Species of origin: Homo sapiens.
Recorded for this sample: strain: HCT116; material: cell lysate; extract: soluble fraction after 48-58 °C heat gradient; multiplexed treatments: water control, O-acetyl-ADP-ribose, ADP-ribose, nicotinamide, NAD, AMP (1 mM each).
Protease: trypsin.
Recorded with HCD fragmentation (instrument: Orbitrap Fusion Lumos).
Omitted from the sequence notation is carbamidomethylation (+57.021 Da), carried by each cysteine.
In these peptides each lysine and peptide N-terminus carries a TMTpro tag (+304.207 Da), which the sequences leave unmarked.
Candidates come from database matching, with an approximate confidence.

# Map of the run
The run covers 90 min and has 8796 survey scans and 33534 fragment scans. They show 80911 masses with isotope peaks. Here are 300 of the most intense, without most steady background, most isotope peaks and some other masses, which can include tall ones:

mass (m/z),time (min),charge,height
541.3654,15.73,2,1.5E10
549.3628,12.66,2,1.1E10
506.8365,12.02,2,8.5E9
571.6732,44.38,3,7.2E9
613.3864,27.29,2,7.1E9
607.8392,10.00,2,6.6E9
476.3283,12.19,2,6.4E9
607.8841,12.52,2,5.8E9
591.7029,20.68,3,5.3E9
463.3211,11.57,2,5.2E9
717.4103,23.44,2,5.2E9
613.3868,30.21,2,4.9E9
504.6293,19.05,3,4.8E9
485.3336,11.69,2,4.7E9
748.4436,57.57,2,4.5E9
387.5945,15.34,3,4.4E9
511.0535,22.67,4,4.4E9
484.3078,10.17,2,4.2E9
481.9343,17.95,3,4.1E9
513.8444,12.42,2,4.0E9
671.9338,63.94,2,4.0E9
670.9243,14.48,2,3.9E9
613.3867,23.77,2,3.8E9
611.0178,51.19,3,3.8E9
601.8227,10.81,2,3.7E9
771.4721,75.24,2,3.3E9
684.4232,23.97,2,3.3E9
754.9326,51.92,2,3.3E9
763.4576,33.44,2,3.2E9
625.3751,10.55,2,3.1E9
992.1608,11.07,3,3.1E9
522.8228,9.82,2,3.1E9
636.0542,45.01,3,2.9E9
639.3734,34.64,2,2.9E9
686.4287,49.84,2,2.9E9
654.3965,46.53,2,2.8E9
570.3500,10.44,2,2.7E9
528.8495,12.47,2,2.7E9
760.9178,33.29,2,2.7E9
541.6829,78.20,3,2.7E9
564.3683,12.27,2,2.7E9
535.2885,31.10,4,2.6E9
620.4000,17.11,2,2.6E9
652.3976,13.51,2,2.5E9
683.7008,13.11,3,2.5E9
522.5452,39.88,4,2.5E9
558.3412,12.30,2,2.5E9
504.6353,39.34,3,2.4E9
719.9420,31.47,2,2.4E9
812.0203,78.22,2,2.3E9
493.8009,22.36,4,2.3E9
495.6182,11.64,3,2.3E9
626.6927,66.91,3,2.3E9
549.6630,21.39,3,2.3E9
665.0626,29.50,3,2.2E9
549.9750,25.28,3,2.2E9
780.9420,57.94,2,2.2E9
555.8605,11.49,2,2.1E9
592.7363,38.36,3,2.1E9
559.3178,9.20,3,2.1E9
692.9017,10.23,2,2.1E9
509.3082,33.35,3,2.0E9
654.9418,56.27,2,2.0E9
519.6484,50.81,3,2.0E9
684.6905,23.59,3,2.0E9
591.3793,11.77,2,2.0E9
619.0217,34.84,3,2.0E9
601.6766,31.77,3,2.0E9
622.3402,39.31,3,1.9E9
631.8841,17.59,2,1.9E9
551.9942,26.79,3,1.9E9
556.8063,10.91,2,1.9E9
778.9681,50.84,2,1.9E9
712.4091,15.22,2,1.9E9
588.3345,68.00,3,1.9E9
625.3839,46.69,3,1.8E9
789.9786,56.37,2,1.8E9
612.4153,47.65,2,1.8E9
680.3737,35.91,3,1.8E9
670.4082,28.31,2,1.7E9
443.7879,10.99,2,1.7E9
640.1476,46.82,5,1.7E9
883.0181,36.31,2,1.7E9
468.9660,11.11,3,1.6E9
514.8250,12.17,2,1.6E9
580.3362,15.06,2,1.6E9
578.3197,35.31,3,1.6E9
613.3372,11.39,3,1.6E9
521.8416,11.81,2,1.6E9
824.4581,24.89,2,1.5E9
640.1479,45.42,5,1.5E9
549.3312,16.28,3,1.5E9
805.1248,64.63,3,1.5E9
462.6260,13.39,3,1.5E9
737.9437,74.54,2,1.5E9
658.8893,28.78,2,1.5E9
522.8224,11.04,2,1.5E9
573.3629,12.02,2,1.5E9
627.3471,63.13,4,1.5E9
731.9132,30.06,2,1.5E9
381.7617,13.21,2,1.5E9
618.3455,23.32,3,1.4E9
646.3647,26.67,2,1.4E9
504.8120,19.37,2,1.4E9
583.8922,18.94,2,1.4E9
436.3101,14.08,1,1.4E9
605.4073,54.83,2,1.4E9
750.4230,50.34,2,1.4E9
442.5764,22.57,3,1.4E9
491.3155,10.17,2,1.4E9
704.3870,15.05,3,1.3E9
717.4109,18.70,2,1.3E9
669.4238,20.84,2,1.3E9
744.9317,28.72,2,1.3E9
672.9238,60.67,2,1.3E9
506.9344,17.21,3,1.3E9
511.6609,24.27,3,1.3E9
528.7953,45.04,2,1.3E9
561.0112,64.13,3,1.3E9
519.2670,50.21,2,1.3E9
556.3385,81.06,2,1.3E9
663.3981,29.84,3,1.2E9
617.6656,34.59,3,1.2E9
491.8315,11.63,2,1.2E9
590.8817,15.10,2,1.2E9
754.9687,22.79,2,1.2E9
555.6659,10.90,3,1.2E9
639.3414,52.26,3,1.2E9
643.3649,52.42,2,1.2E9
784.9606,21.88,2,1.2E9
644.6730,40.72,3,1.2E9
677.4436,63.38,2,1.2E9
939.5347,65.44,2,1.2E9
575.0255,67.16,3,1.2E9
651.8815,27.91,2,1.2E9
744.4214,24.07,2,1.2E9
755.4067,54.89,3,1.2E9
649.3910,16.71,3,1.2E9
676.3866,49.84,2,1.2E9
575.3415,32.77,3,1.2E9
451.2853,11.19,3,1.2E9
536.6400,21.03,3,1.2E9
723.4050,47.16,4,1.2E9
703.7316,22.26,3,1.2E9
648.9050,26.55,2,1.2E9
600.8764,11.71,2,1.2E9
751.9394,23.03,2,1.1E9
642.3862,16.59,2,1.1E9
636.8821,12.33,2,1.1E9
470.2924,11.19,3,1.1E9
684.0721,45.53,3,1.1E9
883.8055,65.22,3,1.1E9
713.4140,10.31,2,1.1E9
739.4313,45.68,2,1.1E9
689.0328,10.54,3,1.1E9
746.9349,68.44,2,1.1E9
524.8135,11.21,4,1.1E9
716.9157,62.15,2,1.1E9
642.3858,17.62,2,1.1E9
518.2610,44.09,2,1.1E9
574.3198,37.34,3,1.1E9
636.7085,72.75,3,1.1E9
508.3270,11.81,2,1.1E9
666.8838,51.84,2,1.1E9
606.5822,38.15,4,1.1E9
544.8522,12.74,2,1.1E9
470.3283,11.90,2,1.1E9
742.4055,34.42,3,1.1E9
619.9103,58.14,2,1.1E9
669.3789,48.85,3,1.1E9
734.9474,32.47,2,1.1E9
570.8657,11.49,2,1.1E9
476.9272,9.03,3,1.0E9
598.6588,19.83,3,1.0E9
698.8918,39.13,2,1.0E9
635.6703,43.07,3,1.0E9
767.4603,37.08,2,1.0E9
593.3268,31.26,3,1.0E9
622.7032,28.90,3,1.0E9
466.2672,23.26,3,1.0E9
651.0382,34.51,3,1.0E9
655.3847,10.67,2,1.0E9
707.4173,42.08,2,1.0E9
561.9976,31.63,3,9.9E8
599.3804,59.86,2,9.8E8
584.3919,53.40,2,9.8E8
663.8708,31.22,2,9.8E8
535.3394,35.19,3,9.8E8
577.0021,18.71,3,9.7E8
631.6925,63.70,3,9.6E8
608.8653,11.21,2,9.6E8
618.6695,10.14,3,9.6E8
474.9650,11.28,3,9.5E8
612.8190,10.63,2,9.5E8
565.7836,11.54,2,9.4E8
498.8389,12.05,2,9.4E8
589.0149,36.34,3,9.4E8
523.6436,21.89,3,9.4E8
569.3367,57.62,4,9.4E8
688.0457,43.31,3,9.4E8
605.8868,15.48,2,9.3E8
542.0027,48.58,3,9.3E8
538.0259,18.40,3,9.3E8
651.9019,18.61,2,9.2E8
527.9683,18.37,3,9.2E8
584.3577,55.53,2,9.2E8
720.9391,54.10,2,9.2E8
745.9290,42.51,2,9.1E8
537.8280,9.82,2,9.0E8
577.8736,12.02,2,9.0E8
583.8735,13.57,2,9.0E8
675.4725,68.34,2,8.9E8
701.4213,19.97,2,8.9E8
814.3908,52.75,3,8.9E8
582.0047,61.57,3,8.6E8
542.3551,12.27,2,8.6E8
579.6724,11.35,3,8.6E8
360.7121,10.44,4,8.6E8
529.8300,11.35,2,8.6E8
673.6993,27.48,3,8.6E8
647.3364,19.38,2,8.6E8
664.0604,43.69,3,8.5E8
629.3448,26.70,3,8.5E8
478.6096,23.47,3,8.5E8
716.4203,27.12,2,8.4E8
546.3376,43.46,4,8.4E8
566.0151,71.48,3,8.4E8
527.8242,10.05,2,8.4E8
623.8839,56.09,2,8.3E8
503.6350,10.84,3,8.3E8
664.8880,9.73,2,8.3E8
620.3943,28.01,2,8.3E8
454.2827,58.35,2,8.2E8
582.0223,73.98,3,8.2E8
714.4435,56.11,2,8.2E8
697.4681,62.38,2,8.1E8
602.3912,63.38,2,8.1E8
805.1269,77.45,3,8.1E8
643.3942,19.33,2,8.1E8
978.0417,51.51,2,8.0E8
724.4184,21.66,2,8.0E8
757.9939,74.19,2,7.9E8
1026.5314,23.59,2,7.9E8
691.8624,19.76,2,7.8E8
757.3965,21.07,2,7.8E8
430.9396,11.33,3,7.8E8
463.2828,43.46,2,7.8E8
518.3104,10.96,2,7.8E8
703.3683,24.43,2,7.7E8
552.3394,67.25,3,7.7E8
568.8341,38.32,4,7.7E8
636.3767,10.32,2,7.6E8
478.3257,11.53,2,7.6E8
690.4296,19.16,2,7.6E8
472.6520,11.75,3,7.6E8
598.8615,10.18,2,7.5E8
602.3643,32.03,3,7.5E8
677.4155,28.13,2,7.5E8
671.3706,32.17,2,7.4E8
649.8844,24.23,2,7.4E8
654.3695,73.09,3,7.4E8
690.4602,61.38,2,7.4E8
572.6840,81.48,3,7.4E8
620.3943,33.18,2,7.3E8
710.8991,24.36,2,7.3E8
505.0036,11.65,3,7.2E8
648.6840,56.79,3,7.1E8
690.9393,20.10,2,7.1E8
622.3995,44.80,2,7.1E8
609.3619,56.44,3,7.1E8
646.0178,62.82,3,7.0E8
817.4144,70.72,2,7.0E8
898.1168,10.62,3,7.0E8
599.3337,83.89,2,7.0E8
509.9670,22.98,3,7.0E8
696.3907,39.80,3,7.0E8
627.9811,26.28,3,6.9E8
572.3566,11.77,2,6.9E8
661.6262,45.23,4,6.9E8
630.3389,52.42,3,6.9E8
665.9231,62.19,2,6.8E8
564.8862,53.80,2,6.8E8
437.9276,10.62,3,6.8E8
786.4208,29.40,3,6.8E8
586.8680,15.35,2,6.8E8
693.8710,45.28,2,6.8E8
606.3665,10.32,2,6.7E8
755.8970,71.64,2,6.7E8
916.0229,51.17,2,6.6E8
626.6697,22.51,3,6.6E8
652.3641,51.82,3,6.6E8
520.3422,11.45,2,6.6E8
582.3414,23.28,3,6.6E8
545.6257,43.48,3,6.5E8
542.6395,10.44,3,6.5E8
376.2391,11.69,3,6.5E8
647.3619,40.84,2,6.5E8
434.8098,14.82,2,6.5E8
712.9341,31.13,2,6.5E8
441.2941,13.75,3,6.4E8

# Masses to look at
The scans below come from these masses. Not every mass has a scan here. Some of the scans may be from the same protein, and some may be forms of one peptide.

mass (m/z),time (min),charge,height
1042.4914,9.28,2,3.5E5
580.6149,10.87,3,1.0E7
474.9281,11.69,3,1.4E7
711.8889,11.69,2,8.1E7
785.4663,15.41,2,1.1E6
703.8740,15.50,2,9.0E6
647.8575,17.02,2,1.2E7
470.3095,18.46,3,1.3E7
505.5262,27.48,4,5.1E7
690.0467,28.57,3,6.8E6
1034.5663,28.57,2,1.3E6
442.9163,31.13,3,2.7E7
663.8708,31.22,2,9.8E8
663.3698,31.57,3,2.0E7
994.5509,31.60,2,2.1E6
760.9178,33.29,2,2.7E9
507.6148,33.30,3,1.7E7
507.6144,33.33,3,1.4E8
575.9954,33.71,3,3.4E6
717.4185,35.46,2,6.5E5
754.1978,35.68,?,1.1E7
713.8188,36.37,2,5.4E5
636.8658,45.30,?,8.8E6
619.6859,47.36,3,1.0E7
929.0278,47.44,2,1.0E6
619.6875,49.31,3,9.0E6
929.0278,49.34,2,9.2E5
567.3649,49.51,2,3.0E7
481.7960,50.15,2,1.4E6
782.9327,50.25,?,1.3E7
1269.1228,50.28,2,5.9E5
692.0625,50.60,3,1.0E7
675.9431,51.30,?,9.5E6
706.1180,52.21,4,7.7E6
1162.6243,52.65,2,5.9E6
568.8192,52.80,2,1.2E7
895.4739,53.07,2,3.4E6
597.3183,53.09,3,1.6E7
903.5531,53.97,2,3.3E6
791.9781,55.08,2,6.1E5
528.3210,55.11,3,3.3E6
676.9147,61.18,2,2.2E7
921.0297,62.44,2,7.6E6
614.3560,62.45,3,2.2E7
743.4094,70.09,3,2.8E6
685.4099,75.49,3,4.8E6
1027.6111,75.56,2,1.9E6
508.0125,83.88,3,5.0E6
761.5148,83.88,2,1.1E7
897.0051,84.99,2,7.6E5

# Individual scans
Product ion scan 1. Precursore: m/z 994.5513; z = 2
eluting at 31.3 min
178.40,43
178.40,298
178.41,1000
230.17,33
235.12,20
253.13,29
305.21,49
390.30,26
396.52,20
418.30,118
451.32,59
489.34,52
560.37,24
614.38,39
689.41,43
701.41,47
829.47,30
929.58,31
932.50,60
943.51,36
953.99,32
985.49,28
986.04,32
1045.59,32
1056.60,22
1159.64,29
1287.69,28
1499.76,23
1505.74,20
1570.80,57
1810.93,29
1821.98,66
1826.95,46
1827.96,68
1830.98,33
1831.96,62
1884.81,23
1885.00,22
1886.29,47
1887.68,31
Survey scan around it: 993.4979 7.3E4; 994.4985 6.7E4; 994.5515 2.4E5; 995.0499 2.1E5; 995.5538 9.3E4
Likeliest peptide: IAAENELNQSYK
Reliability: 0.99
Alternative assignments: n/a
Peak annotations: intact tag 305.21, a(1) 390.30, b(1) 418.30, y(1) 451.32, b(2) 489.34, b(3) 560.37, y(2) 614.38, b(4) 689.41, y(3) 701.41, y(4) 829.47, b(6) 932.50, y(5) 943.51, p-NH3++ 986.04, b(7) 1045.59, y(6) 1056.60, b(8) 1159.64, b(9) 1287.69, y(10) 1499.76, y(11) 1570.80

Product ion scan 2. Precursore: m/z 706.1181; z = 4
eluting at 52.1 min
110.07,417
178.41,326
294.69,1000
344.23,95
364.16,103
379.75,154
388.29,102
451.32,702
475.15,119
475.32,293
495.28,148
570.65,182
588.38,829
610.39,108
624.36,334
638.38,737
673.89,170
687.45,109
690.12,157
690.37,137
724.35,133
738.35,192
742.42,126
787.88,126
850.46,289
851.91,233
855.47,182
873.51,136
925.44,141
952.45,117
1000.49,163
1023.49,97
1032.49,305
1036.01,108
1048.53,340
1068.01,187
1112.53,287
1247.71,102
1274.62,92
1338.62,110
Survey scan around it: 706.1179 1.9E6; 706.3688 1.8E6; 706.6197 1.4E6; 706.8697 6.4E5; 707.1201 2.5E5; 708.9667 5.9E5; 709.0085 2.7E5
Likeliest peptide: GLYPDM(+15.99)DPEHVGAFVDAVHK
Reliability: 0.99
Alternative assignments: n/a
Peak annotations: immonium H 110.07, y(2)++ 294.69, y(3)++ 344.23, PEH internal 364.16, y(4)++ 379.75, y(1) 451.32, PDM(+15.99)D internal 475.15, b(2) 475.32, y(11)+++ 495.28, y(13)+++ 570.65, y(2) 588.38, a(3) 610.39, y(9)++ 624.36, b(3) 638.38, y(10)++ 673.89, y(3) 687.45, p-CH4SO++++ 690.12, p-CH4SO++++ isotope 690.37, b(10)++ 738.35, y(11)++ 742.42, b(11)++ 787.88, b(5) 850.46, b(13)++ 851.91, y(13)++ 855.47, y(5) 873.51, b(14)++ 925.44, b(16)-H2O++ 1023.49, b(16)++ 1032.49, b(7)-CH4SO 1048.53, b(17)++ 1068.01, b(7) 1112.53, y(9) 1247.71, b(9)-CH4SO 1274.62, b(9) 1338.62

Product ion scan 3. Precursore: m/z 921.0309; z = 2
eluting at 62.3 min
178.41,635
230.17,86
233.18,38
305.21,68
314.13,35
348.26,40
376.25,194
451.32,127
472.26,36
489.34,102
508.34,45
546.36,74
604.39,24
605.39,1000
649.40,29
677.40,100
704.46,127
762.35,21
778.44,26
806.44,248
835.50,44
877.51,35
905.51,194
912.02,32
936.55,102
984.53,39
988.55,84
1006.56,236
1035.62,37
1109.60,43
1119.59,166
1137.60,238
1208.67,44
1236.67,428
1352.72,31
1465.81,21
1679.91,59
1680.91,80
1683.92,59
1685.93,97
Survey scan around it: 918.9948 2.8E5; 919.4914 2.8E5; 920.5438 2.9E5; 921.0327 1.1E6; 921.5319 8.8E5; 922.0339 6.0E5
Likeliest peptide: ALGMEVTMVPGK
Reliability: 0.99
Alternative assignments: n/a
Peak annotations: intact tag 305.21, a(1) 348.26, b(1) 376.25, y(1) 451.32, b(2) 489.34, y(2) 508.34, b(3) 546.36, y(3) 605.39, a(4) 649.40, b(4) 677.40, y(4) 704.46, a(5) 778.44, b(5) 806.44, y(5) 835.50, a(6) 877.51, b(6) 905.51, p-H2O++ 912.02, y(6) 936.55, b(7)-H2O 988.55, b(7) 1006.56, y(7) 1035.62, a(8) 1109.60, b(8)-H2O 1119.59, b(8) 1137.60, a(9) 1208.67, b(9) 1236.67, y(10) 1352.72, y(11) 1465.81

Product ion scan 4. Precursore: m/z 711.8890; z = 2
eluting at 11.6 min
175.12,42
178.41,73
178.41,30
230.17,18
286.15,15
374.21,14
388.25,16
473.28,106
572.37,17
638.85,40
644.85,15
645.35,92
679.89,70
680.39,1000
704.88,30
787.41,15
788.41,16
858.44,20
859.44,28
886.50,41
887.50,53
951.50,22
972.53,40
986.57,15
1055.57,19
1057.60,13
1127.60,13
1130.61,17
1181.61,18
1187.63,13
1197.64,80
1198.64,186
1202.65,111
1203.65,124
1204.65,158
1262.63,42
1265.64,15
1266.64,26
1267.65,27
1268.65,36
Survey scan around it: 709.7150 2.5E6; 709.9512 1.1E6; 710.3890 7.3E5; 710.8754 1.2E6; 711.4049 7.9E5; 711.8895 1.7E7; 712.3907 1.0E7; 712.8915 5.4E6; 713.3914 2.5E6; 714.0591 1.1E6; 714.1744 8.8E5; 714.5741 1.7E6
Likeliest peptide: M(+15.99)LAAQDVAQR
Reliability: 0.90
Alternative assignments: n/a
Peak annotations: y(1) 175.12, y(2)-NH3 286.15, y(3) 374.21, y(4) 473.28, b(3)-CH4SO 572.37, p-CH4SO++ 679.89, y(7) 787.41, y(8) 858.44, b(6)-CH4SO 886.50

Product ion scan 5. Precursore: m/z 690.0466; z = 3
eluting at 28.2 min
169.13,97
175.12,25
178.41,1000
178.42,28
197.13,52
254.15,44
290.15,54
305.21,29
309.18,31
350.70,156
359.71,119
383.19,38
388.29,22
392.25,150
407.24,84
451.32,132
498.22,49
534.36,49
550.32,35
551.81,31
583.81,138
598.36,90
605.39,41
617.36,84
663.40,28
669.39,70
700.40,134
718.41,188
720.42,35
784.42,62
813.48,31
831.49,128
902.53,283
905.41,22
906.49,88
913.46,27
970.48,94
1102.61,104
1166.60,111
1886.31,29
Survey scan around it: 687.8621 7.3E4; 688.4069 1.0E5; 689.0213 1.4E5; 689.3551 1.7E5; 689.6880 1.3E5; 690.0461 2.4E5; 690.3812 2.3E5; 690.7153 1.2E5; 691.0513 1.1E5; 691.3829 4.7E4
Likeliest peptide: SPQTLAPVGEDAM(+15.99)K
Reliability: 0.99
Alternative assignments: n/a
Peak annotations: PV-CO internal 169.13, PV internal 197.13, PVG internal 254.15, intact tag 305.21, PVGE internal 383.19, b(1) 392.25, y(1) 451.32, PVGED internal 498.22, y(2)-CH4SO 534.36, y(8)-CH4SO++ 551.81, y(8)++ 583.81, y(2) 598.36, y(3)-CH4SO 605.39, b(3) 617.36, y(3) 669.39, b(4)-H2O 700.40, b(4) 718.41, y(4)-CH4SO 720.42, y(4) 784.42, b(5)-H2O 813.48, b(5) 831.49, b(6) 902.53, y(6)-CH4SO 906.49, y(5) 913.46, y(6) 970.48, y(8)-CH4SO 1102.61, y(8) 1166.60

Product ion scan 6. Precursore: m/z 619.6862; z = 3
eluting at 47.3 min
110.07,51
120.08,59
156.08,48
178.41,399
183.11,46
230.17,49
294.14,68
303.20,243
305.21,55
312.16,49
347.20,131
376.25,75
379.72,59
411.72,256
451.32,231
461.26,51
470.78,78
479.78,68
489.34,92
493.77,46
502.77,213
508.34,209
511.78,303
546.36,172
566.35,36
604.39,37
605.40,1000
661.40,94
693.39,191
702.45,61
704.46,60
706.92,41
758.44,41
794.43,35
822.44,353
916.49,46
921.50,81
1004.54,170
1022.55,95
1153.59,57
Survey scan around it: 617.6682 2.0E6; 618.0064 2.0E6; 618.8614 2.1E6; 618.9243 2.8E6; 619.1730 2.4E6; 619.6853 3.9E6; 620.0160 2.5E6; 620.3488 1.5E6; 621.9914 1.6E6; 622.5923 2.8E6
Against scan 3, this peptide measures about 15.99 Da heavier. The peaks in common include that scan's b(1), b(2), b(3), y(1), y(2), y(3) and y(4). Moved by the same mass: scan 3's b(4) to 693.39, b(5) to 822.44, b(6) to 921.50, b(7) to 1022.55, b(8) to 1153.59.
Likeliest peptide: ALGM(+15.99)EVTMVPGK
Reliability: 0.99
Alternative assignments: n/a
Peak annotations: y(3)++ 303.20, intact tag 305.21, b(1) 376.25, y(1) 451.32, b(2) 489.34, y(2) 508.34, b(3) 546.36, y(3) 605.40, b(4) 693.39, y(4) 704.46, b(5)-CH4SO 758.44, b(5) 822.44, b(6) 921.50, b(7)-H2O 1004.54, b(7) 1022.55, b(8) 1153.59

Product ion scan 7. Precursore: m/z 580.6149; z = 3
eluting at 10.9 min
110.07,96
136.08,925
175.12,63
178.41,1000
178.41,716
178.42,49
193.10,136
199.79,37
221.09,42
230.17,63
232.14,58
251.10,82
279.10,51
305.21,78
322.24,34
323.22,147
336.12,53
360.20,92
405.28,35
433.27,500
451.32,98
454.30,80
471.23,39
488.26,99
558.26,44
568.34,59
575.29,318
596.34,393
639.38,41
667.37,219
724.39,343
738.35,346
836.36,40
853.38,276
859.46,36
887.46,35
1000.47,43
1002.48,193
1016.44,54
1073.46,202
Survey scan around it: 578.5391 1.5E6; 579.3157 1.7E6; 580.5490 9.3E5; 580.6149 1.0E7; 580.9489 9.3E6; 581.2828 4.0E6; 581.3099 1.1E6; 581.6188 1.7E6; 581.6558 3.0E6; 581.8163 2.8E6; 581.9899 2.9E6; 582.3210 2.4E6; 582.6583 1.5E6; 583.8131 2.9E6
Likeliest peptide: QYAGYDYSQQGR
Reliability: 0.99
Alternative assignments: n/a
Peak annotations: immonium Y 136.08, y(1) 175.12, GY-CO internal 193.10, GY internal 221.09, y(2) 232.14, YS internal 251.10, YD internal 279.10, intact tag 305.21, GYD internal 336.12, y(3) 360.20, a(1) 405.28, b(1) 433.27, y(4)-NH3 471.23, y(4) 488.26, y(5)-NH3 558.26, a(2) 568.34, y(5) 575.29, b(2) 596.34, a(3) 639.38, b(3) 667.37, b(4) 724.39, y(6) 738.35, y(7)-NH3 836.36, y(7) 853.38, a(5) 859.46, b(5) 887.46, b(6) 1002.48, y(8) 1016.44, y(9) 1073.46

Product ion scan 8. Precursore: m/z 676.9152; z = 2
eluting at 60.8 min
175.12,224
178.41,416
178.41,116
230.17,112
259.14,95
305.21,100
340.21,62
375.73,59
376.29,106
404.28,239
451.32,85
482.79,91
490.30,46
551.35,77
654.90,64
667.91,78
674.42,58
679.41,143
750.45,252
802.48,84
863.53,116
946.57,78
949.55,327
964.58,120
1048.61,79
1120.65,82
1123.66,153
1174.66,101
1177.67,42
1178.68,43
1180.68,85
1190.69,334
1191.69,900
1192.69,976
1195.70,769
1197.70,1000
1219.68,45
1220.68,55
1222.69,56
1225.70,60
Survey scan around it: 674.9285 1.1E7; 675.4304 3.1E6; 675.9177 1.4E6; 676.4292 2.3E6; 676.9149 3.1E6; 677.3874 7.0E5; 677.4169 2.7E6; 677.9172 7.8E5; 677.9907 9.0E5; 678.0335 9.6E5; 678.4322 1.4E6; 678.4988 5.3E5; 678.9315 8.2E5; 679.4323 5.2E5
Likeliest peptide: VFQAITLTR
Reliability: 0.99
Alternative assignments: n/a
Peak annotations: y(1) 175.12, y(2)-NH3 259.14, intact tag 305.21, a(1) 376.29, b(1) 404.28, y(4) 490.30, b(2) 551.35, p-H2O++ 667.91, y(6) 674.42, b(3) 679.41, b(4) 750.45, y(7) 802.48, b(5) 863.53, b(6)-H2O 946.57, y(8) 949.55, b(6) 964.58

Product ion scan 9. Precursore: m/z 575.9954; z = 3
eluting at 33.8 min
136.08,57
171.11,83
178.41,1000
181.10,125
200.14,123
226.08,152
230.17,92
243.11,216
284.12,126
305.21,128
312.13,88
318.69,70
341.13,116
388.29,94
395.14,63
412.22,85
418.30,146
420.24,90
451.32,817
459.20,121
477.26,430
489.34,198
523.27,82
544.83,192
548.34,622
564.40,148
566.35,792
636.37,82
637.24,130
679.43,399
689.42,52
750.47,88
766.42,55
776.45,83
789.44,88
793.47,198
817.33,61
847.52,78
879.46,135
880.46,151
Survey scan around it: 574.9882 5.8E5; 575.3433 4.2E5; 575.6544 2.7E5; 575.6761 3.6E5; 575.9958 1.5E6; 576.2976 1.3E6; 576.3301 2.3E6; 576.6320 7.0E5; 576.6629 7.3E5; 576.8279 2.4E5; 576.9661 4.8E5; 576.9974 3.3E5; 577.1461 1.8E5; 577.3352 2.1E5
Likeliest peptide: IAM(+15.99)ENPADLK
Reliability: 0.99
Alternative assignments: n/a
Peak annotations: PAD internal 284.12, intact tag 305.21, b(1) 418.30, y(1) 451.32, b(2) 489.34, y(2) 564.40, b(3) 636.37, y(3) 679.43, y(4) 750.47, y(5) 847.52, b(5) 879.46, b(5) isotope 880.46

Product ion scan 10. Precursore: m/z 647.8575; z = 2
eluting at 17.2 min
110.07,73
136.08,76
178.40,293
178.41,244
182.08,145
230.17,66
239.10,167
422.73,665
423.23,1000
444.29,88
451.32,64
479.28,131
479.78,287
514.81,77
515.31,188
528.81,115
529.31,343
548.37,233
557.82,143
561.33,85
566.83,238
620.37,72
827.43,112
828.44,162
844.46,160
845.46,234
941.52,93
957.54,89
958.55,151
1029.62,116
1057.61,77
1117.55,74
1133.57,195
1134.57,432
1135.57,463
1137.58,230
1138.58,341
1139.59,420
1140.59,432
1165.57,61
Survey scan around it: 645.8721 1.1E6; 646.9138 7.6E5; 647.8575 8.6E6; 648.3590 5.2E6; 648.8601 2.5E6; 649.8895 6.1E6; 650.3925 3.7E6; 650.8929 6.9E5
Likeliest peptide: RPNGDIVGY
Reliability: 0.98
Alternative assignments: n/a
Peak annotations: immonium Y 136.08, y(1) 182.08, y(2) 239.10, b(5)++ 422.73, b(6)++ 479.28, b(7)++ 528.81, b(5)-NH3 827.43, b(5) 844.46, b(6) 957.54

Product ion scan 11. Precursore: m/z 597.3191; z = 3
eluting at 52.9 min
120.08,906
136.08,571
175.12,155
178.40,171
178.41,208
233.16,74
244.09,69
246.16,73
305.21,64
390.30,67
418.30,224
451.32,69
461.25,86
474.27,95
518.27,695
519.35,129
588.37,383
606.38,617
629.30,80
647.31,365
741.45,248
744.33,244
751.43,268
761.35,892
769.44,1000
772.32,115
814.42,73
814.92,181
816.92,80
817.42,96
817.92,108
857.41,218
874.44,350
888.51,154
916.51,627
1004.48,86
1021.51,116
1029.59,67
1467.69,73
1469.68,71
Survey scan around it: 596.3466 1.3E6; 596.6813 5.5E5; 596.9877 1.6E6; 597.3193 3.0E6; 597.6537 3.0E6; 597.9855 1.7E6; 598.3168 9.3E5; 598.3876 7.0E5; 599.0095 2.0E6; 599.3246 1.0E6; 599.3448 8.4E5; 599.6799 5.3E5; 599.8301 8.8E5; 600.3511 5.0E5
Likeliest peptide: ITSYFLNEGSQAR
Reliability: 0.99
Alternative assignments: n/a
Peak annotations: immonium F 120.08, immonium Y 136.08, y(1) 175.12, NE internal 244.09, y(2) 246.16, intact tag 305.21, a(1) 390.30, b(1) 418.30, y(4) 461.25, y(5) 518.27, b(2) 519.35, b(3)-H2O 588.37, b(3) 606.38, y(6)-H2O 629.30, y(6) 647.31, a(4) 741.45, y(7)-NH3 744.33, b(4)-H2O 751.43, y(7) 761.35, b(4) 769.44, y(8)-NH3 857.41, y(8) 874.44, a(5) 888.51, b(5) 916.51, y(9)-NH3 1004.48, y(9) 1021.51, b(6) 1029.59

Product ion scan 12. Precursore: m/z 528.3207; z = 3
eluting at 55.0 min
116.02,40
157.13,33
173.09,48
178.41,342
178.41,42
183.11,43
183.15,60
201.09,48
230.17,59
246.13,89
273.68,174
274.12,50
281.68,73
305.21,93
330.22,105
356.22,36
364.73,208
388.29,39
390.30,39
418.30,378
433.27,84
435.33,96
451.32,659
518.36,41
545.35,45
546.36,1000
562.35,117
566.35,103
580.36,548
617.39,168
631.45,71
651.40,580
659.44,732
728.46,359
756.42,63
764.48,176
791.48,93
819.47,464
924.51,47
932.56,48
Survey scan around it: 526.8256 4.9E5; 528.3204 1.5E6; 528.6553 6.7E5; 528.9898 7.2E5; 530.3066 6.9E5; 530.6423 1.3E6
Likeliest peptide: LQLCLAEK
Reliability: 0.99
Alternative assignments: n/a
Peak annotations: AE-CO internal 173.09, AE internal 201.09, LC-CO internal 246.13, LC internal 274.12, y(2)-H2O++ 281.68, intact tag 305.21, a(1) 390.30, b(1) 418.30, y(1) 451.32, a(2) 518.36, b(2) 546.36, y(2)-H2O 562.35, y(2) 580.36, a(3) 631.45, y(3) 651.40, b(3) 659.44, y(4) 764.48, a(4) 791.48, b(4) 819.47, y(5) 924.51, b(5) 932.56

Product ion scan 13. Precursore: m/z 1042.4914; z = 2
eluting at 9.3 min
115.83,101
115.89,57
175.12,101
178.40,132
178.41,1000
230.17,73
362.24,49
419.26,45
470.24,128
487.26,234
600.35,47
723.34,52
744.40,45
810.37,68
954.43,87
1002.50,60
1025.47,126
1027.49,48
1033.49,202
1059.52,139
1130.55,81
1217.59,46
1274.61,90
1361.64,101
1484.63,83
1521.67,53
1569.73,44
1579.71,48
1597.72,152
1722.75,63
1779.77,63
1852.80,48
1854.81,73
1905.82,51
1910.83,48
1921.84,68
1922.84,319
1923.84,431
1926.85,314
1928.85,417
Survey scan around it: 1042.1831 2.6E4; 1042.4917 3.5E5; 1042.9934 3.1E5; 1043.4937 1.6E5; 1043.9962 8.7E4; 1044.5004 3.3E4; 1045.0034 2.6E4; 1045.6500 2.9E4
Likeliest peptide: GGGSCSGSAGGGGSGSLPSQR
Reliability: 0.99
Alternative assignments: n/a
Peak annotations: y(1) 175.12, b(1) 362.24, b(2) 419.26, y(4)-NH3 470.24, y(4) 487.26, y(5) 600.35, b(5) 723.34, y(7) 744.40, b(6) 810.37, b(8) 954.43, y(11) 1002.50, b(9) 1025.47, p-H2O++ 1033.49, y(12) 1059.52, y(13) 1130.55, y(14) 1217.59, y(15) 1274.61, y(16) 1361.64, b(16) 1484.63, y(17) 1521.67, a(17) 1569.73, b(17)-H2O 1579.71, b(17) 1597.72, y(20) 1722.75

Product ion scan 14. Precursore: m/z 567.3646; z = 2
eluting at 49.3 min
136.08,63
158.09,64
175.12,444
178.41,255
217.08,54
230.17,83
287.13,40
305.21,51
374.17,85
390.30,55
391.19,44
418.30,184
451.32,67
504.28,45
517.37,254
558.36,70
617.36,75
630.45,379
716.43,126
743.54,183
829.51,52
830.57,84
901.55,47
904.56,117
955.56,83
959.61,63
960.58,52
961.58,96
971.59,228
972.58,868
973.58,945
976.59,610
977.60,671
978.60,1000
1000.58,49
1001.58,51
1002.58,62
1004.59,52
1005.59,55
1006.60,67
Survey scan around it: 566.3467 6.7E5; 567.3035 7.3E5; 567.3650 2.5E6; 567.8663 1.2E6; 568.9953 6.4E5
Likeliest peptide: LVLLSER
Reliability: 0.99
Alternative assignments: n/a
Peak annotations: y(1)-NH3 158.09, y(1) 175.12, y(2)-NH3 287.13, intact tag 305.21, y(3)-NH3 374.17, a(1) 390.30, y(3) 391.19, b(1) 418.30, y(4) 504.28, b(2) 517.37, p-H2O++ 558.36, y(5) 617.36, b(3) 630.45, y(6) 716.43, b(4) 743.54, b(5) 830.57, b(6) 959.61

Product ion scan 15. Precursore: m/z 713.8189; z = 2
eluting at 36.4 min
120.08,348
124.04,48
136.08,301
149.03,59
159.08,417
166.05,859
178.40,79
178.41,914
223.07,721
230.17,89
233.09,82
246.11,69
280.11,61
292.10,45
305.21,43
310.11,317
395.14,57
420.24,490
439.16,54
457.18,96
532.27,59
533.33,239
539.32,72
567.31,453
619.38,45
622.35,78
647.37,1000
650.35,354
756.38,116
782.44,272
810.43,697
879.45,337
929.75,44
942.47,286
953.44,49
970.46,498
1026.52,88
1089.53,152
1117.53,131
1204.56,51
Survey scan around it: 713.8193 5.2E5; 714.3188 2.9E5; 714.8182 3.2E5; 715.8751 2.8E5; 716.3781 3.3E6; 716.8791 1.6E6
Likeliest peptide: DLNYCFSGM(+15.99)
Reliability: 0.99
Alternative assignments: n/a
Peak annotations: immonium F 120.08, immonium Y 136.08, y(2)-CH4SO 159.08, y(1) 166.05, y(2) 223.07, y(3)-CH4SO 246.11, y(3)-H2O 292.10, intact tag 305.21, y(3) 310.11, CFS internal 395.14, b(1) 420.24, y(4)-H2O 439.16, y(4) 457.18, b(2) 533.33, a(3) 619.38, b(3) 647.37, a(4) 782.44, b(4) 810.43, a(5) 942.47, b(5)-NH3 953.44, b(5) 970.46, a(6) 1089.53, b(6) 1117.53, b(7) 1204.56

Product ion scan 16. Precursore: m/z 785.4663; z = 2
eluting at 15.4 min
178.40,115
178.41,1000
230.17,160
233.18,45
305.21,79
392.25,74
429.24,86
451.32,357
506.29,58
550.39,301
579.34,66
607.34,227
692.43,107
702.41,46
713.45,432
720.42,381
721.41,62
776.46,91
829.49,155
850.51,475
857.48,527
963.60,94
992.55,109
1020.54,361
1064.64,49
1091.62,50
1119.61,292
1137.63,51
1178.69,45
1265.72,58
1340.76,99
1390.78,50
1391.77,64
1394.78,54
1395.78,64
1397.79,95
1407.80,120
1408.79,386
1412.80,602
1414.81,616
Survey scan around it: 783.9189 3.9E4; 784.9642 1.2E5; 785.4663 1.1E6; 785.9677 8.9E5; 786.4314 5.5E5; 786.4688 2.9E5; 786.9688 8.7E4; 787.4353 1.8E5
Likeliest peptide: SNTLHYVK
Reliability: 0.99
Alternative assignments: n/a
Peak annotations: intact tag 305.21, b(1) 392.25, b(5)++ 429.24, y(1) 451.32, b(2) 506.29, y(2) 550.39, a(3) 579.34, b(3) 607.34, a(4) 692.43, b(4)-H2O 702.41, y(3) 713.45, b(4) 720.42, p-H2O++ 776.46, a(5) 829.49, y(4) 850.51, b(5) 857.48, y(5) 963.60, a(6) 992.55, b(6) 1020.54, y(6) 1064.64, a(7) 1091.62, b(7) 1119.61, y(7) 1178.69

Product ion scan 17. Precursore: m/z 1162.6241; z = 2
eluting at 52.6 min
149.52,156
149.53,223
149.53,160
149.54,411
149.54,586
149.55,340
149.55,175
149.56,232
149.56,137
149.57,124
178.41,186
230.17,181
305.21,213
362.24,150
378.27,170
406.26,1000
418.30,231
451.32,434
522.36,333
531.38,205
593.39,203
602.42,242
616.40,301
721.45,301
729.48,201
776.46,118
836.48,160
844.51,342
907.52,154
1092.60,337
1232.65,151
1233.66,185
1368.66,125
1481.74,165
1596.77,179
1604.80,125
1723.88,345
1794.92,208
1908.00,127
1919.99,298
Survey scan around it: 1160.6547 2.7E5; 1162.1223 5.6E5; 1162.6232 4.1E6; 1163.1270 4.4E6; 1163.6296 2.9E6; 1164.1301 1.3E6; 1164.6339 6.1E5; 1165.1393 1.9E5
Likeliest peptide: TPLIDLCDGQADQAAK
Reliability: 0.99
Alternative assignments: n/a
Peak annotations: intact tag 305.21, a(1) 378.27, b(1) 406.26, y(1) 451.32, y(2) 522.36, y(3) 593.39, b(3) 616.40, y(4) 721.45, b(4) 729.48, y(5) 836.48, b(5) 844.51, y(6) 907.52, y(8) 1092.60, b(8) 1232.65, b(8) isotope 1233.66

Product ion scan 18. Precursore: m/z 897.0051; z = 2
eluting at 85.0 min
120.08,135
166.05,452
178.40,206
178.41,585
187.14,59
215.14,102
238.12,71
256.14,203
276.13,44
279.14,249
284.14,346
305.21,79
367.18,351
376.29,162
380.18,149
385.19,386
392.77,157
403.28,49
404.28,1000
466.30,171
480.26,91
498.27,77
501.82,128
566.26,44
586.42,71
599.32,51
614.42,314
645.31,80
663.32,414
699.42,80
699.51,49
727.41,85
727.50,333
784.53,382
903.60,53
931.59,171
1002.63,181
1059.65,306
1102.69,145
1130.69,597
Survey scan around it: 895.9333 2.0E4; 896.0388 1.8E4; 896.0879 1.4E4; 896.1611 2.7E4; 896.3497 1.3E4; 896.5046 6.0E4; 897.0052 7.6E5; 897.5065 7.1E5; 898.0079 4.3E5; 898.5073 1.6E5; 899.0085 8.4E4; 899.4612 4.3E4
Likeliest peptide: VPLIGFAGAPWTLM(+15.99)
Reliability: 0.99
Alternative assignments: n/a
Peak annotations: immonium F 120.08, y(1) 166.05, y(2)-CH4SO 215.14, PW-CO internal 256.14, GFA internal 276.13, y(2) 279.14, PW internal 284.14, intact tag 305.21, PWT-H2O internal 367.18, a(1) 376.29, y(3) 380.18, PWT internal 385.19, b(1) 404.28, PWTL internal 498.27, y(4) 566.26, a(3) 586.42, y(5)-CH4SO 599.32, b(3) 614.42, y(5)-H2O 645.31, y(5) 663.32, a(4) 699.51, b(4) 727.50, b(5) 784.53, a(6) 903.60, b(6) 931.59, b(7) 1002.63, b(8) 1059.65, a(9) 1102.69, b(9) 1130.69

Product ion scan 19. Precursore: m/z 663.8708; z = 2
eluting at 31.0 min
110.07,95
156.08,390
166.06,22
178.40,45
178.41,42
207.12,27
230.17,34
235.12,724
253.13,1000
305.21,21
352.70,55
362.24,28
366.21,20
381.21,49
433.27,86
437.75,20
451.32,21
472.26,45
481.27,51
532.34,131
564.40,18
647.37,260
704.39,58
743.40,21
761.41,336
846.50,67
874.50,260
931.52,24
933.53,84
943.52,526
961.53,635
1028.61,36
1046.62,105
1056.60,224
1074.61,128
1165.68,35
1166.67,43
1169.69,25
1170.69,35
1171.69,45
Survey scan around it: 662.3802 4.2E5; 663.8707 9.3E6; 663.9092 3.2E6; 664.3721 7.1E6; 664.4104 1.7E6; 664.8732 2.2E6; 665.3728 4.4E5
Likeliest peptide: GAVDGGLSIPH
Reliability: 0.99
Alternative assignments: n/a
Peak annotations: immonium H 110.07, y(1) 156.08, y(2)-H2O 235.12, y(2) 253.13, intact tag 305.21, b(1) 362.24, y(3) 366.21, b(2) 433.27, b(3) 532.34, b(4) 647.37, b(5) 704.39, b(6)-H2O 743.40, b(6) 761.41, a(7) 846.50, b(7) 874.50, a(8) 933.53, b(8)-H2O 943.52, b(8) 961.53, a(9) 1046.62, b(9)-H2O 1056.60, b(9) 1074.61

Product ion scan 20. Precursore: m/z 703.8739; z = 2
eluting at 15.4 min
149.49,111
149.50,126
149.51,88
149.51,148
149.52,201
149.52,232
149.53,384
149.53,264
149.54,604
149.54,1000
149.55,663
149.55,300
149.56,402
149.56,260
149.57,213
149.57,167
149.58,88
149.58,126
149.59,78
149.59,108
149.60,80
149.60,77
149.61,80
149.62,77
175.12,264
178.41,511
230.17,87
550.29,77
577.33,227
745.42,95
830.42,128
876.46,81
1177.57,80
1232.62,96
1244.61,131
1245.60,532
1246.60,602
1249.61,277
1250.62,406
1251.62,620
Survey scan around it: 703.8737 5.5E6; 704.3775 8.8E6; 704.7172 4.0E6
Likeliest peptide: SANPAMQLDR
Reliability: 0.90
Alternative assignments: n/a
Peak annotations: y(1) 175.12, b(3) 577.33, b(5) 745.42, y(7) 830.42, b(6) 876.46, b(9) 1232.62

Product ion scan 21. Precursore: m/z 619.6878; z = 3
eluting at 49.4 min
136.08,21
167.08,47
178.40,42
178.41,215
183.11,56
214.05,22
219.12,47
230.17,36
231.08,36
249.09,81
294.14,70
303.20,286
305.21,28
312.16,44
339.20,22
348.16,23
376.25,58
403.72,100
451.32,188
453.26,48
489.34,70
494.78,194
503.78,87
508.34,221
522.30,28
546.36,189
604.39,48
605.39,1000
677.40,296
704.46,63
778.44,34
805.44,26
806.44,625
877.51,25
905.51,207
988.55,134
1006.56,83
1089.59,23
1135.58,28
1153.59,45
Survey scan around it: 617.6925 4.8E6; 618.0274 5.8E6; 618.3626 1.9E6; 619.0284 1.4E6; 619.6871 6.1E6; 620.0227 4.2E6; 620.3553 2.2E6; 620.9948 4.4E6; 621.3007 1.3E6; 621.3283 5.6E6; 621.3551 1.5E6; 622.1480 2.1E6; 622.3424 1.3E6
The same precursor as scan 6, but 2 min later. A modification may sit on another residue here, which would move the fragments between the two sites. The peaks in common include that scan's b(2), b(3), b(8), y(1), y(2), y(3), y(3)++ and y(4).
Likeliest peptide: ALGMEVTM(+15.99)VPGK
Reliability: 0.99
Alternative assignments: n/a
Peak annotations: TM(+15.99)-H2O internal 231.08, TM(+15.99) internal 249.09, y(3)++ 303.20, intact tag 305.21, VTM(+15.99) internal 348.16, b(1) 376.25, y(1) 451.32, b(2) 489.34, y(2) 508.34, b(3) 546.36, y(3) 605.39, b(4) 677.40, y(4) 704.46, a(5) 778.44, b(5) 806.44, a(6) 877.51, b(6) 905.51, b(7)-H2O 988.55, b(7) 1006.56, b(8)-CH4SO 1089.59, b(8)-H2O 1135.58, b(8) 1153.59

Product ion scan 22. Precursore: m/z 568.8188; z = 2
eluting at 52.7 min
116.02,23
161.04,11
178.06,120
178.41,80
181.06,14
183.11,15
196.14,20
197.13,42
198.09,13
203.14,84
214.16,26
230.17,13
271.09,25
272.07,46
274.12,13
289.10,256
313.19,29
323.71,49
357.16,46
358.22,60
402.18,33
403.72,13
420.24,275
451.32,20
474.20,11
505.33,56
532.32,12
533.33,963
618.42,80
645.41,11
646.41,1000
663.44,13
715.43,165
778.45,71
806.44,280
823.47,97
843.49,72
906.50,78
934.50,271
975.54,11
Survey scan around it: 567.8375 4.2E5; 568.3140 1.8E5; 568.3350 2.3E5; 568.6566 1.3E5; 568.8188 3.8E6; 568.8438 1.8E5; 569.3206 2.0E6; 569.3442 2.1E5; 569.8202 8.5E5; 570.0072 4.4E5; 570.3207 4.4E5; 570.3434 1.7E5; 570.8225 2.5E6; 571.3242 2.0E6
Likeliest peptide: DIICQIA
Reliability: 0.95
Alternative assignments: n/a
Peak annotations: y(2) 203.14, IC internal 274.12, CQ internal 289.10, y(3)-H2O 313.19, ICQ internal 402.18, b(1) 420.24, y(4)-NH3 474.20, a(2) 505.33, b(2) 533.33, a(3) 618.42, b(3) 646.41, a(4) 778.45, b(4) 806.44, a(5) 906.50, b(5) 934.50

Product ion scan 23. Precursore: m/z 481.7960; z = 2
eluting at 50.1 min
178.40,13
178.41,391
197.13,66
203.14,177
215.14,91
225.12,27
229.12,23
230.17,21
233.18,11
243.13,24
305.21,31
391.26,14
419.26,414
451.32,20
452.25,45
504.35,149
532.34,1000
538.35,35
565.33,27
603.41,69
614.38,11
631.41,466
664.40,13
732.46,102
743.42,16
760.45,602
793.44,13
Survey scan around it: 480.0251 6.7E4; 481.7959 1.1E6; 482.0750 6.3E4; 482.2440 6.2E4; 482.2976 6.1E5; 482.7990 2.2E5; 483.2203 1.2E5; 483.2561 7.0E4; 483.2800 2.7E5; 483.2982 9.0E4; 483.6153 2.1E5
Likeliest peptide: no confident match

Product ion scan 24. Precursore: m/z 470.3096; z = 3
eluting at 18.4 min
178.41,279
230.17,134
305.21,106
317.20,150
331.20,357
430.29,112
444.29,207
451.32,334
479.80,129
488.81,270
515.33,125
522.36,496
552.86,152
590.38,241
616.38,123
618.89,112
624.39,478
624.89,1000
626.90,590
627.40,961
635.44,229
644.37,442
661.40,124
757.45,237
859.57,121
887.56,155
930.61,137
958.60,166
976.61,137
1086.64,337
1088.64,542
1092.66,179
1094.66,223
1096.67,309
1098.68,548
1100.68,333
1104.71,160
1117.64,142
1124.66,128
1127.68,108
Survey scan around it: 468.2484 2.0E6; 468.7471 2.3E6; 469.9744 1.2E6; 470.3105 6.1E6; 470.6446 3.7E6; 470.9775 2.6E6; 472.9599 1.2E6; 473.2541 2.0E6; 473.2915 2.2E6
Likeliest peptide: RAEILAK
Reliability: 0.95
Alternative assignments: n/a
Peak annotations: intact tag 305.21, b(3)++ 331.20, b(5)++ 444.29, y(1) 451.32, b(6)++ 479.80, b(2)-NH3 515.33, y(2) 522.36, y(3) 635.44, b(3)-NH3 644.37, b(3) 661.40, b(4)-NH3 757.45, a(5) 859.57, b(5) 887.56, a(6) 930.61, b(6) 958.60

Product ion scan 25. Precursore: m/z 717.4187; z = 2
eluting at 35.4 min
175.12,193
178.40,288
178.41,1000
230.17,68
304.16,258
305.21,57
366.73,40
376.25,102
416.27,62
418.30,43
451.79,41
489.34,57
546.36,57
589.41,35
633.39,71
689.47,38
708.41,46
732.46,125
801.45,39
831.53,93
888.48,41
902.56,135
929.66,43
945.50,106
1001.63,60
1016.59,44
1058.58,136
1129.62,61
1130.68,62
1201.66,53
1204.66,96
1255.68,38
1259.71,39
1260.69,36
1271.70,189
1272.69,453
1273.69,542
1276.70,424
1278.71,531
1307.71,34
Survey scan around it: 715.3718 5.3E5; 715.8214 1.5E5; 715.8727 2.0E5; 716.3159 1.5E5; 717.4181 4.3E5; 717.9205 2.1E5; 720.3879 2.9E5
Likeliest peptide: ALGSVVAVEER
Reliability: 0.99
Alternative assignments: n/a
Peak annotations: y(1) 175.12, y(2) 304.16, intact tag 305.21, b(1) 376.25, b(2) 489.34, b(3) 546.36, b(4) 633.39, p-H2O++ 708.41, b(5) 732.46, y(7) 801.45, b(6) 831.53, y(8) 888.48, b(7) 902.56, y(9) 945.50, b(8) 1001.63, y(10) 1058.58, b(9) 1130.68, b(10) 1259.71

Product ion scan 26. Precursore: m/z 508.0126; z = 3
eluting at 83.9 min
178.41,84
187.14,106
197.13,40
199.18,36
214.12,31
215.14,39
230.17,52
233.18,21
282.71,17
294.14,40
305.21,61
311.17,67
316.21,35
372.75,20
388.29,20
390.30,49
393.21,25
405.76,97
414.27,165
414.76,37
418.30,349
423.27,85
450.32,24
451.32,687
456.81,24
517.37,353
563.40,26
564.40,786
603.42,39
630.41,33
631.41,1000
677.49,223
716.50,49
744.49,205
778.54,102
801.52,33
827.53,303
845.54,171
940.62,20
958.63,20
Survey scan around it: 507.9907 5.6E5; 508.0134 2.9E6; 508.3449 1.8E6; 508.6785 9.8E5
Likeliest peptide: LVNITIIK
Reliability: 0.90
Alternative assignments: IVNITILK - 0.05
The sequence fits with Ile and with Leu.
Peak annotations (best match): IT-CO internal 187.14, IT-H2O internal 197.13, VN internal 214.12, IT internal 215.14, y(2)++ 282.71, intact tag 305.21, a(1) 390.30, b(1) 418.30, y(1) 451.32, b(2) 517.37, y(2) 564.40, a(3) 603.42, b(3) 631.41, y(3) 677.49, a(4) 716.50, b(4) 744.49, y(4) 778.54, b(5)-H2O 827.53, b(5) 845.54, b(6)-H2O 940.62, b(6) 958.63

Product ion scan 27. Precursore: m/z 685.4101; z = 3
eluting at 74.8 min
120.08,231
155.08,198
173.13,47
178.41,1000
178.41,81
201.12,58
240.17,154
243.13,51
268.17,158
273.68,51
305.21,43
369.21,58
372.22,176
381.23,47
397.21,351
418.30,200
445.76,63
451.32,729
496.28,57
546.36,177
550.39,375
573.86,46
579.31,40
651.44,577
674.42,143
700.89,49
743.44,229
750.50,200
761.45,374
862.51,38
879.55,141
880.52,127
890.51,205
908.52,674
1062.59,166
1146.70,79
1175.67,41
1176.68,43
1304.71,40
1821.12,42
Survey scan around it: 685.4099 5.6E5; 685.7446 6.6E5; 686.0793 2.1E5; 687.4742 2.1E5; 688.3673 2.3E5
Likeliest peptide: LQQSFPGIEVTVK
Reliability: 0.99
Alternative assignments: n/a
Peak annotations: immonium F 120.08, PG internal 155.08, VT-CO internal 173.13, VT internal 201.12, IE internal 243.13, PGI internal 268.17, intact tag 305.21, PGIE internal 397.21, b(1) 418.30, y(1) 451.32, PGIEV internal 496.28, b(2) 546.36, y(2) 550.39, y(8)++ 573.86, y(3) 651.44, b(3) 674.42, b(4)-H2O 743.44, y(4) 750.50, b(4) 761.45, y(5) 879.55, a(5) 880.52, b(5)-H2O 890.51, b(5) 908.52, b(7) 1062.59, y(8) 1146.70, b(8) 1175.67, b(8) isotope 1176.68, b(9) 1304.71

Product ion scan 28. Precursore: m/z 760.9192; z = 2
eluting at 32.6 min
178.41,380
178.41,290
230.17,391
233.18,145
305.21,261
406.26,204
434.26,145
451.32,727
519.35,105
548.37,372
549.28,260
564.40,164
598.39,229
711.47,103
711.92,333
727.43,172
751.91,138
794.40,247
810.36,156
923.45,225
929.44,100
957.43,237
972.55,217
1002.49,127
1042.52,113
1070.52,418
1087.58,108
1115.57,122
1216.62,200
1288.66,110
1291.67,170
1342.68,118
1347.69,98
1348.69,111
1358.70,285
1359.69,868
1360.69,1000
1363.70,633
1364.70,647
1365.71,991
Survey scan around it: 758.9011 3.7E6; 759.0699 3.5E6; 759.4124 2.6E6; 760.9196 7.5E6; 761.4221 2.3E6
Likeliest peptide: EDTCFLK
Reliability: 0.99
Alternative assignments: n/a
Peak annotations: intact tag 305.21, a(1) 406.26, b(1) 434.26, y(1) 451.32, b(2) 549.28, y(2) 564.40, y(3) 711.47, p-H2O++ 751.91, b(4) 810.36, a(5) 929.44, b(5) 957.43, y(5) 972.55, a(6) 1042.52, b(6) 1070.52, y(6) 1087.58

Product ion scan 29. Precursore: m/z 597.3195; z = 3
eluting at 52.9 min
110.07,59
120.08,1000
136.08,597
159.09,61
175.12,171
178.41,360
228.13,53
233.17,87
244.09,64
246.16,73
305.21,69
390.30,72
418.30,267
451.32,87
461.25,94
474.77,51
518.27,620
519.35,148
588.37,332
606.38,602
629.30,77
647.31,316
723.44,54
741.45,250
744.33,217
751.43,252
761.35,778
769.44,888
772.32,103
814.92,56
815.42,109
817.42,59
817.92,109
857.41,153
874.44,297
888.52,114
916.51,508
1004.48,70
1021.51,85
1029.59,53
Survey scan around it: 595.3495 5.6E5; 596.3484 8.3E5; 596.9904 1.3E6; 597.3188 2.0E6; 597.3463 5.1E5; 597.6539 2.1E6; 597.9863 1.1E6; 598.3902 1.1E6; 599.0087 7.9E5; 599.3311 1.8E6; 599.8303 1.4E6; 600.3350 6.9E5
Same precursor as scan 11 and at about the same time. Recurring here: that scan's y(1), y(2), y(4), y(5), y(6), y(7), y(8) and y(9).
Likeliest peptide: ITSYFLNEGSQAR
Reliability: 0.99
Alternative assignments: n/a
Peak annotations: immonium F 120.08, immonium Y 136.08, y(1) 175.12, LN internal 228.13, NE internal 244.09, y(2) 246.16, intact tag 305.21, a(1) 390.30, b(1) 418.30, y(4) 461.25, y(5) 518.27, b(2) 519.35, b(3)-H2O 588.37, b(3) 606.38, y(6)-H2O 629.30, y(6) 647.31, a(4) 741.45, y(7)-NH3 744.33, b(4)-H2O 751.43, y(7) 761.35, b(4) 769.44, y(8)-NH3 857.41, y(8) 874.44, a(5) 888.52, b(5) 916.51, y(9)-NH3 1004.48, y(9) 1021.51, b(6) 1029.59

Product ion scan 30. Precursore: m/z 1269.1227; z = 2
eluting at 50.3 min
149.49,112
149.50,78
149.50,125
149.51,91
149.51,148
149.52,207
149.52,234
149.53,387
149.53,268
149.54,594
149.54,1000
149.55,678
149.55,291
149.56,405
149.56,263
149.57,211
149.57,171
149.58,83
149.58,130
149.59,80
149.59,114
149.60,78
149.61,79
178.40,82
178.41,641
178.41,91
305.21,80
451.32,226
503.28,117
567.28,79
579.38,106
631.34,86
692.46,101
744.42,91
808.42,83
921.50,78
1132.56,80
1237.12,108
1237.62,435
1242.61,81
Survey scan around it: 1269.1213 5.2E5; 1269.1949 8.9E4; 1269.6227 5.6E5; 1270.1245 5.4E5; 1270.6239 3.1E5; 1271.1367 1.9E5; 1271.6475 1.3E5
Likeliest peptide: M(+15.99)DAGIICDVCTCELQK
Reliability: 0.90
Alternative assignments: n/a
Peak annotations: intact tag 305.21, y(1) 451.32, b(2)-CH4SO 503.28, b(2) 567.28, y(2) 579.38, b(4)-CH4SO 631.34, y(3) 692.46, b(5)-CH4SO 744.42, b(5) 808.42, b(6) 921.50, b(8)-CH4SO 1132.56, p-CH4SO++ 1237.12, y(7) 1242.61

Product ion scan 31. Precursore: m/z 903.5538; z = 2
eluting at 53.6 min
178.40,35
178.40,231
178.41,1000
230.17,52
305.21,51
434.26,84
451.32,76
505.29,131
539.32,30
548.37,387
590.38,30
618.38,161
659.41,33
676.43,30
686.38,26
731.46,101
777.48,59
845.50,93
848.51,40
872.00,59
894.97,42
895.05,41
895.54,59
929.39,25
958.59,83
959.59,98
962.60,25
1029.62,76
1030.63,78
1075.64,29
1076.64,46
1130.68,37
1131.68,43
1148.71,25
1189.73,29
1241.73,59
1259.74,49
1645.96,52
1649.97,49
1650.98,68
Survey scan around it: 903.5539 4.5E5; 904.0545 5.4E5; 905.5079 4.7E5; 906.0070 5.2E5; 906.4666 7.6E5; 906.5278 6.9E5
Likeliest peptide: EAIINLATQPK
Reliability: 0.99
Alternative assignments: n/a
Peak annotations: intact tag 305.21, b(1) 434.26, y(1) 451.32, b(2) 505.29, y(2) 548.37, a(3) 590.38, b(3) 618.38, y(3)-NH3 659.41, y(3) 676.43, b(4) 731.46, y(4) 777.48, b(5) 845.50, y(5) 848.51, b(6) 958.59, b(6) isotope 959.59, b(7) 1029.62, b(7) isotope 1030.63, y(7) 1075.64, b(8) 1130.68, b(8) isotope 1131.68

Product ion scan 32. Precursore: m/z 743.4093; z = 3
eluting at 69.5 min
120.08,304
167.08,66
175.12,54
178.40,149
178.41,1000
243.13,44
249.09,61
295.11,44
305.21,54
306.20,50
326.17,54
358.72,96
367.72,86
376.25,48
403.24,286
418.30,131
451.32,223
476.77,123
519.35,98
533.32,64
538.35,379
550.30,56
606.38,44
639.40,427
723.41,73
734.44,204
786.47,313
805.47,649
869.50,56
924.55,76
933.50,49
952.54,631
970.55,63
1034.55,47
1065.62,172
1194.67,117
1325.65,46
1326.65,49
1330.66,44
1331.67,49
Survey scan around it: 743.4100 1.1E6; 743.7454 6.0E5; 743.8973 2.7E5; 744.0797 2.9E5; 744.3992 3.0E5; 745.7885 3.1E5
Likeliest peptide: LTSQAFIETM(+15.99)FTSK
Reliability: 0.99
Alternative assignments: n/a
Peak annotations: immonium F 120.08, IE internal 243.13, TM(+15.99) internal 249.09, M(+15.99)F internal 295.11, intact tag 305.21, b(1) 418.30, y(1) 451.32, b(2) 519.35, y(2) 538.35, b(3) 606.38, y(3) 639.40, b(4) 734.44, y(4) 786.47, b(5) 805.47, y(5)-CH4SO 869.50, a(6) 924.55, y(5) 933.50, b(6) 952.54, y(6)-CH4SO 970.55, y(6) 1034.55, b(7) 1065.62, b(8) 1194.67

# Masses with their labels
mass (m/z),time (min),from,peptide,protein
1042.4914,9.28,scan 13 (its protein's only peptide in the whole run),GGGSCSGSAGGGGSGSLPSQR,CASC3 (rests on one peptide)
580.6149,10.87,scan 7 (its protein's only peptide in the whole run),QYAGYDYSQQGR,YIPF5 (rests on one peptide)
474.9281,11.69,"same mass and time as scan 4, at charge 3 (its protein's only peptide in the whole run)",M(+15.99)LAAQDVAQR,RPS14 (rests on one peptide)
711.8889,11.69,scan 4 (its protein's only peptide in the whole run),M(+15.99)LAAQDVAQR,RPS14 (rests on one peptide)
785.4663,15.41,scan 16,SNTLHYVK,XPNPEP3
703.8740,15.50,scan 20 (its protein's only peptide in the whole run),SANPAMQLDR,PEF1 (rests on one peptide)
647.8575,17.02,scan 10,RPNGDIVGY,ITGB4
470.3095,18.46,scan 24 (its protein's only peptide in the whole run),RAEILAK,ALDH4A1 (rests on one peptide)
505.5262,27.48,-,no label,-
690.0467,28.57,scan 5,SPQTLAPVGEDAM(+15.99)K,SYMPK
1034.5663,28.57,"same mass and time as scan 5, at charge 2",SPQTLAPVGEDAM(+15.99)K,SYMPK
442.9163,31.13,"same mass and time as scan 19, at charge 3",GAVDGGLSIPH,RPL5
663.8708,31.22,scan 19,GAVDGGLSIPH,RPL5
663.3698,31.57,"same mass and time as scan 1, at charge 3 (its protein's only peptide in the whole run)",IAAENELNQSYK,IPO8 (rests on one peptide)
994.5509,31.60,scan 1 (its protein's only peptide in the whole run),IAAENELNQSYK,IPO8 (rests on one peptide)
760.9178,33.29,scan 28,EDTCFLK,TAX1BP1
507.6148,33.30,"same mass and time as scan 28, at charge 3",EDTCFLK,TAX1BP1
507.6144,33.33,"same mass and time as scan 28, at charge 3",EDTCFLK,TAX1BP1
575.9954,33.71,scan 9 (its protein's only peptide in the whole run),IAM(+15.99)ENPADLK,UBE3A (rests on one peptide)
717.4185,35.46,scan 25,ALGSVVAVEER,MAN2B2
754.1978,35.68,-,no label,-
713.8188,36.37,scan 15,DLNYCFSGM(+15.99),HNRNPH1 (or a close relative)
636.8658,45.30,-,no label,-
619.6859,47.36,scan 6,ALGM(+15.99)EVTMVPGK,UROD
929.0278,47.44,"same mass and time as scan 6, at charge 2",ALGM(+15.99)EVTMVPGK,UROD
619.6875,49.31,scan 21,ALGMEVTM(+15.99)VPGK,UROD
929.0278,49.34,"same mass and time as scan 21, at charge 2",ALGMEVTM(+15.99)VPGK,UROD
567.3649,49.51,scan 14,LVLLSER,MAN2B2
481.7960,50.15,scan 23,no label,-
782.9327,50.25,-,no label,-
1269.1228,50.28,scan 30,M(+15.99)DAGIICDVCTCELQK,ITGB4
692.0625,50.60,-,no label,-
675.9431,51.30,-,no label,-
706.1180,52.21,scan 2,GLYPDM(+15.99)DPEHVGAFVDAVHK,UROD
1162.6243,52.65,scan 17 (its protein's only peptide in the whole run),TPLIDLCDGQADQAAK,FAM120A (rests on one peptide)
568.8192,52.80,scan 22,DIICQIA,RPL5
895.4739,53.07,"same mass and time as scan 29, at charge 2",ITSYFLNEGSQAR,RNASEH2A
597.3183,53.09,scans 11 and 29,ITSYFLNEGSQAR,RNASEH2A
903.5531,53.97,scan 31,EAIINLATQPK,ITGB4
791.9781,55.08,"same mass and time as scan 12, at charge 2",LQLCLAEK,TAX1BP1
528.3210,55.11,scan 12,LQLCLAEK,TAX1BP1
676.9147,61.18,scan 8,VFQAITLTR,UROD
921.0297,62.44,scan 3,ALGMEVTMVPGK,UROD
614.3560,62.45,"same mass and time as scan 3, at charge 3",ALGMEVTMVPGK,UROD
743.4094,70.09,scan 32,LTSQAFIETM(+15.99)FTSK,XPNPEP3
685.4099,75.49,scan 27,LQQSFPGIEVTVK,RNASEH2A
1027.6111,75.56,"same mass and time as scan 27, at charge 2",LQQSFPGIEVTVK,RNASEH2A
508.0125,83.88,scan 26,LVNITIIK,ITGB4 (or a close relative)
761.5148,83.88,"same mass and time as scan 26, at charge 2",LVNITIIK,ITGB4 (or a close relative)
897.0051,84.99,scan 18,VPLIGFAGAPWTLM(+15.99),UROD

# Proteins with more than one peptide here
- Scans 2, 3, 6, 8, 18 and 21: 4 peptides of Uroporphyrinogen decarboxylase (UROD, P06132). These scans cover residues 93-104, 134-142, 149-162 and 340-359 of its 367 residues.
- Scans 10, 26, 30 and 31: 4 peptides of Integrin beta-4 (ITGB4, P16144). These scans cover residues 446-461, 978-985, 1311-1321 and 1666-1674 of its 1822 residues. 1 of the peptides could also come from a close relative.
- Scans 11, 27 and 29: 2 peptides of Ribonuclease H2 subunit A (RNASEH2A, O75792). These scans cover residues 153-165 and 268-280 of its 299 residues.
- Scans 12 and 28: 2 peptides of Tax1-binding protein 1 (TAX1BP1, Q86VP1). These scans cover residues 325-332 and 347-353 of its 789 residues.
- Scans 14 and 25: 2 peptides of Epididymis-specific alpha-mannosidase (MAN2B2, Q9Y2E5). These scans cover residues 771-777 and 943-953 of its 1009 residues.
- Scans 16 and 32: 2 peptides of Xaa-Pro aminopeptidase 3 (XPNPEP3, Q9NQH7). These scans cover residues 261-274 and 310-317 of its 507 residues.
- Scans 19 and 22: 2 peptides of Large ribosomal subunit protein uL18 (RPL5, P46777). These scans cover residues 59-65 and 165-175 of its 297 residues.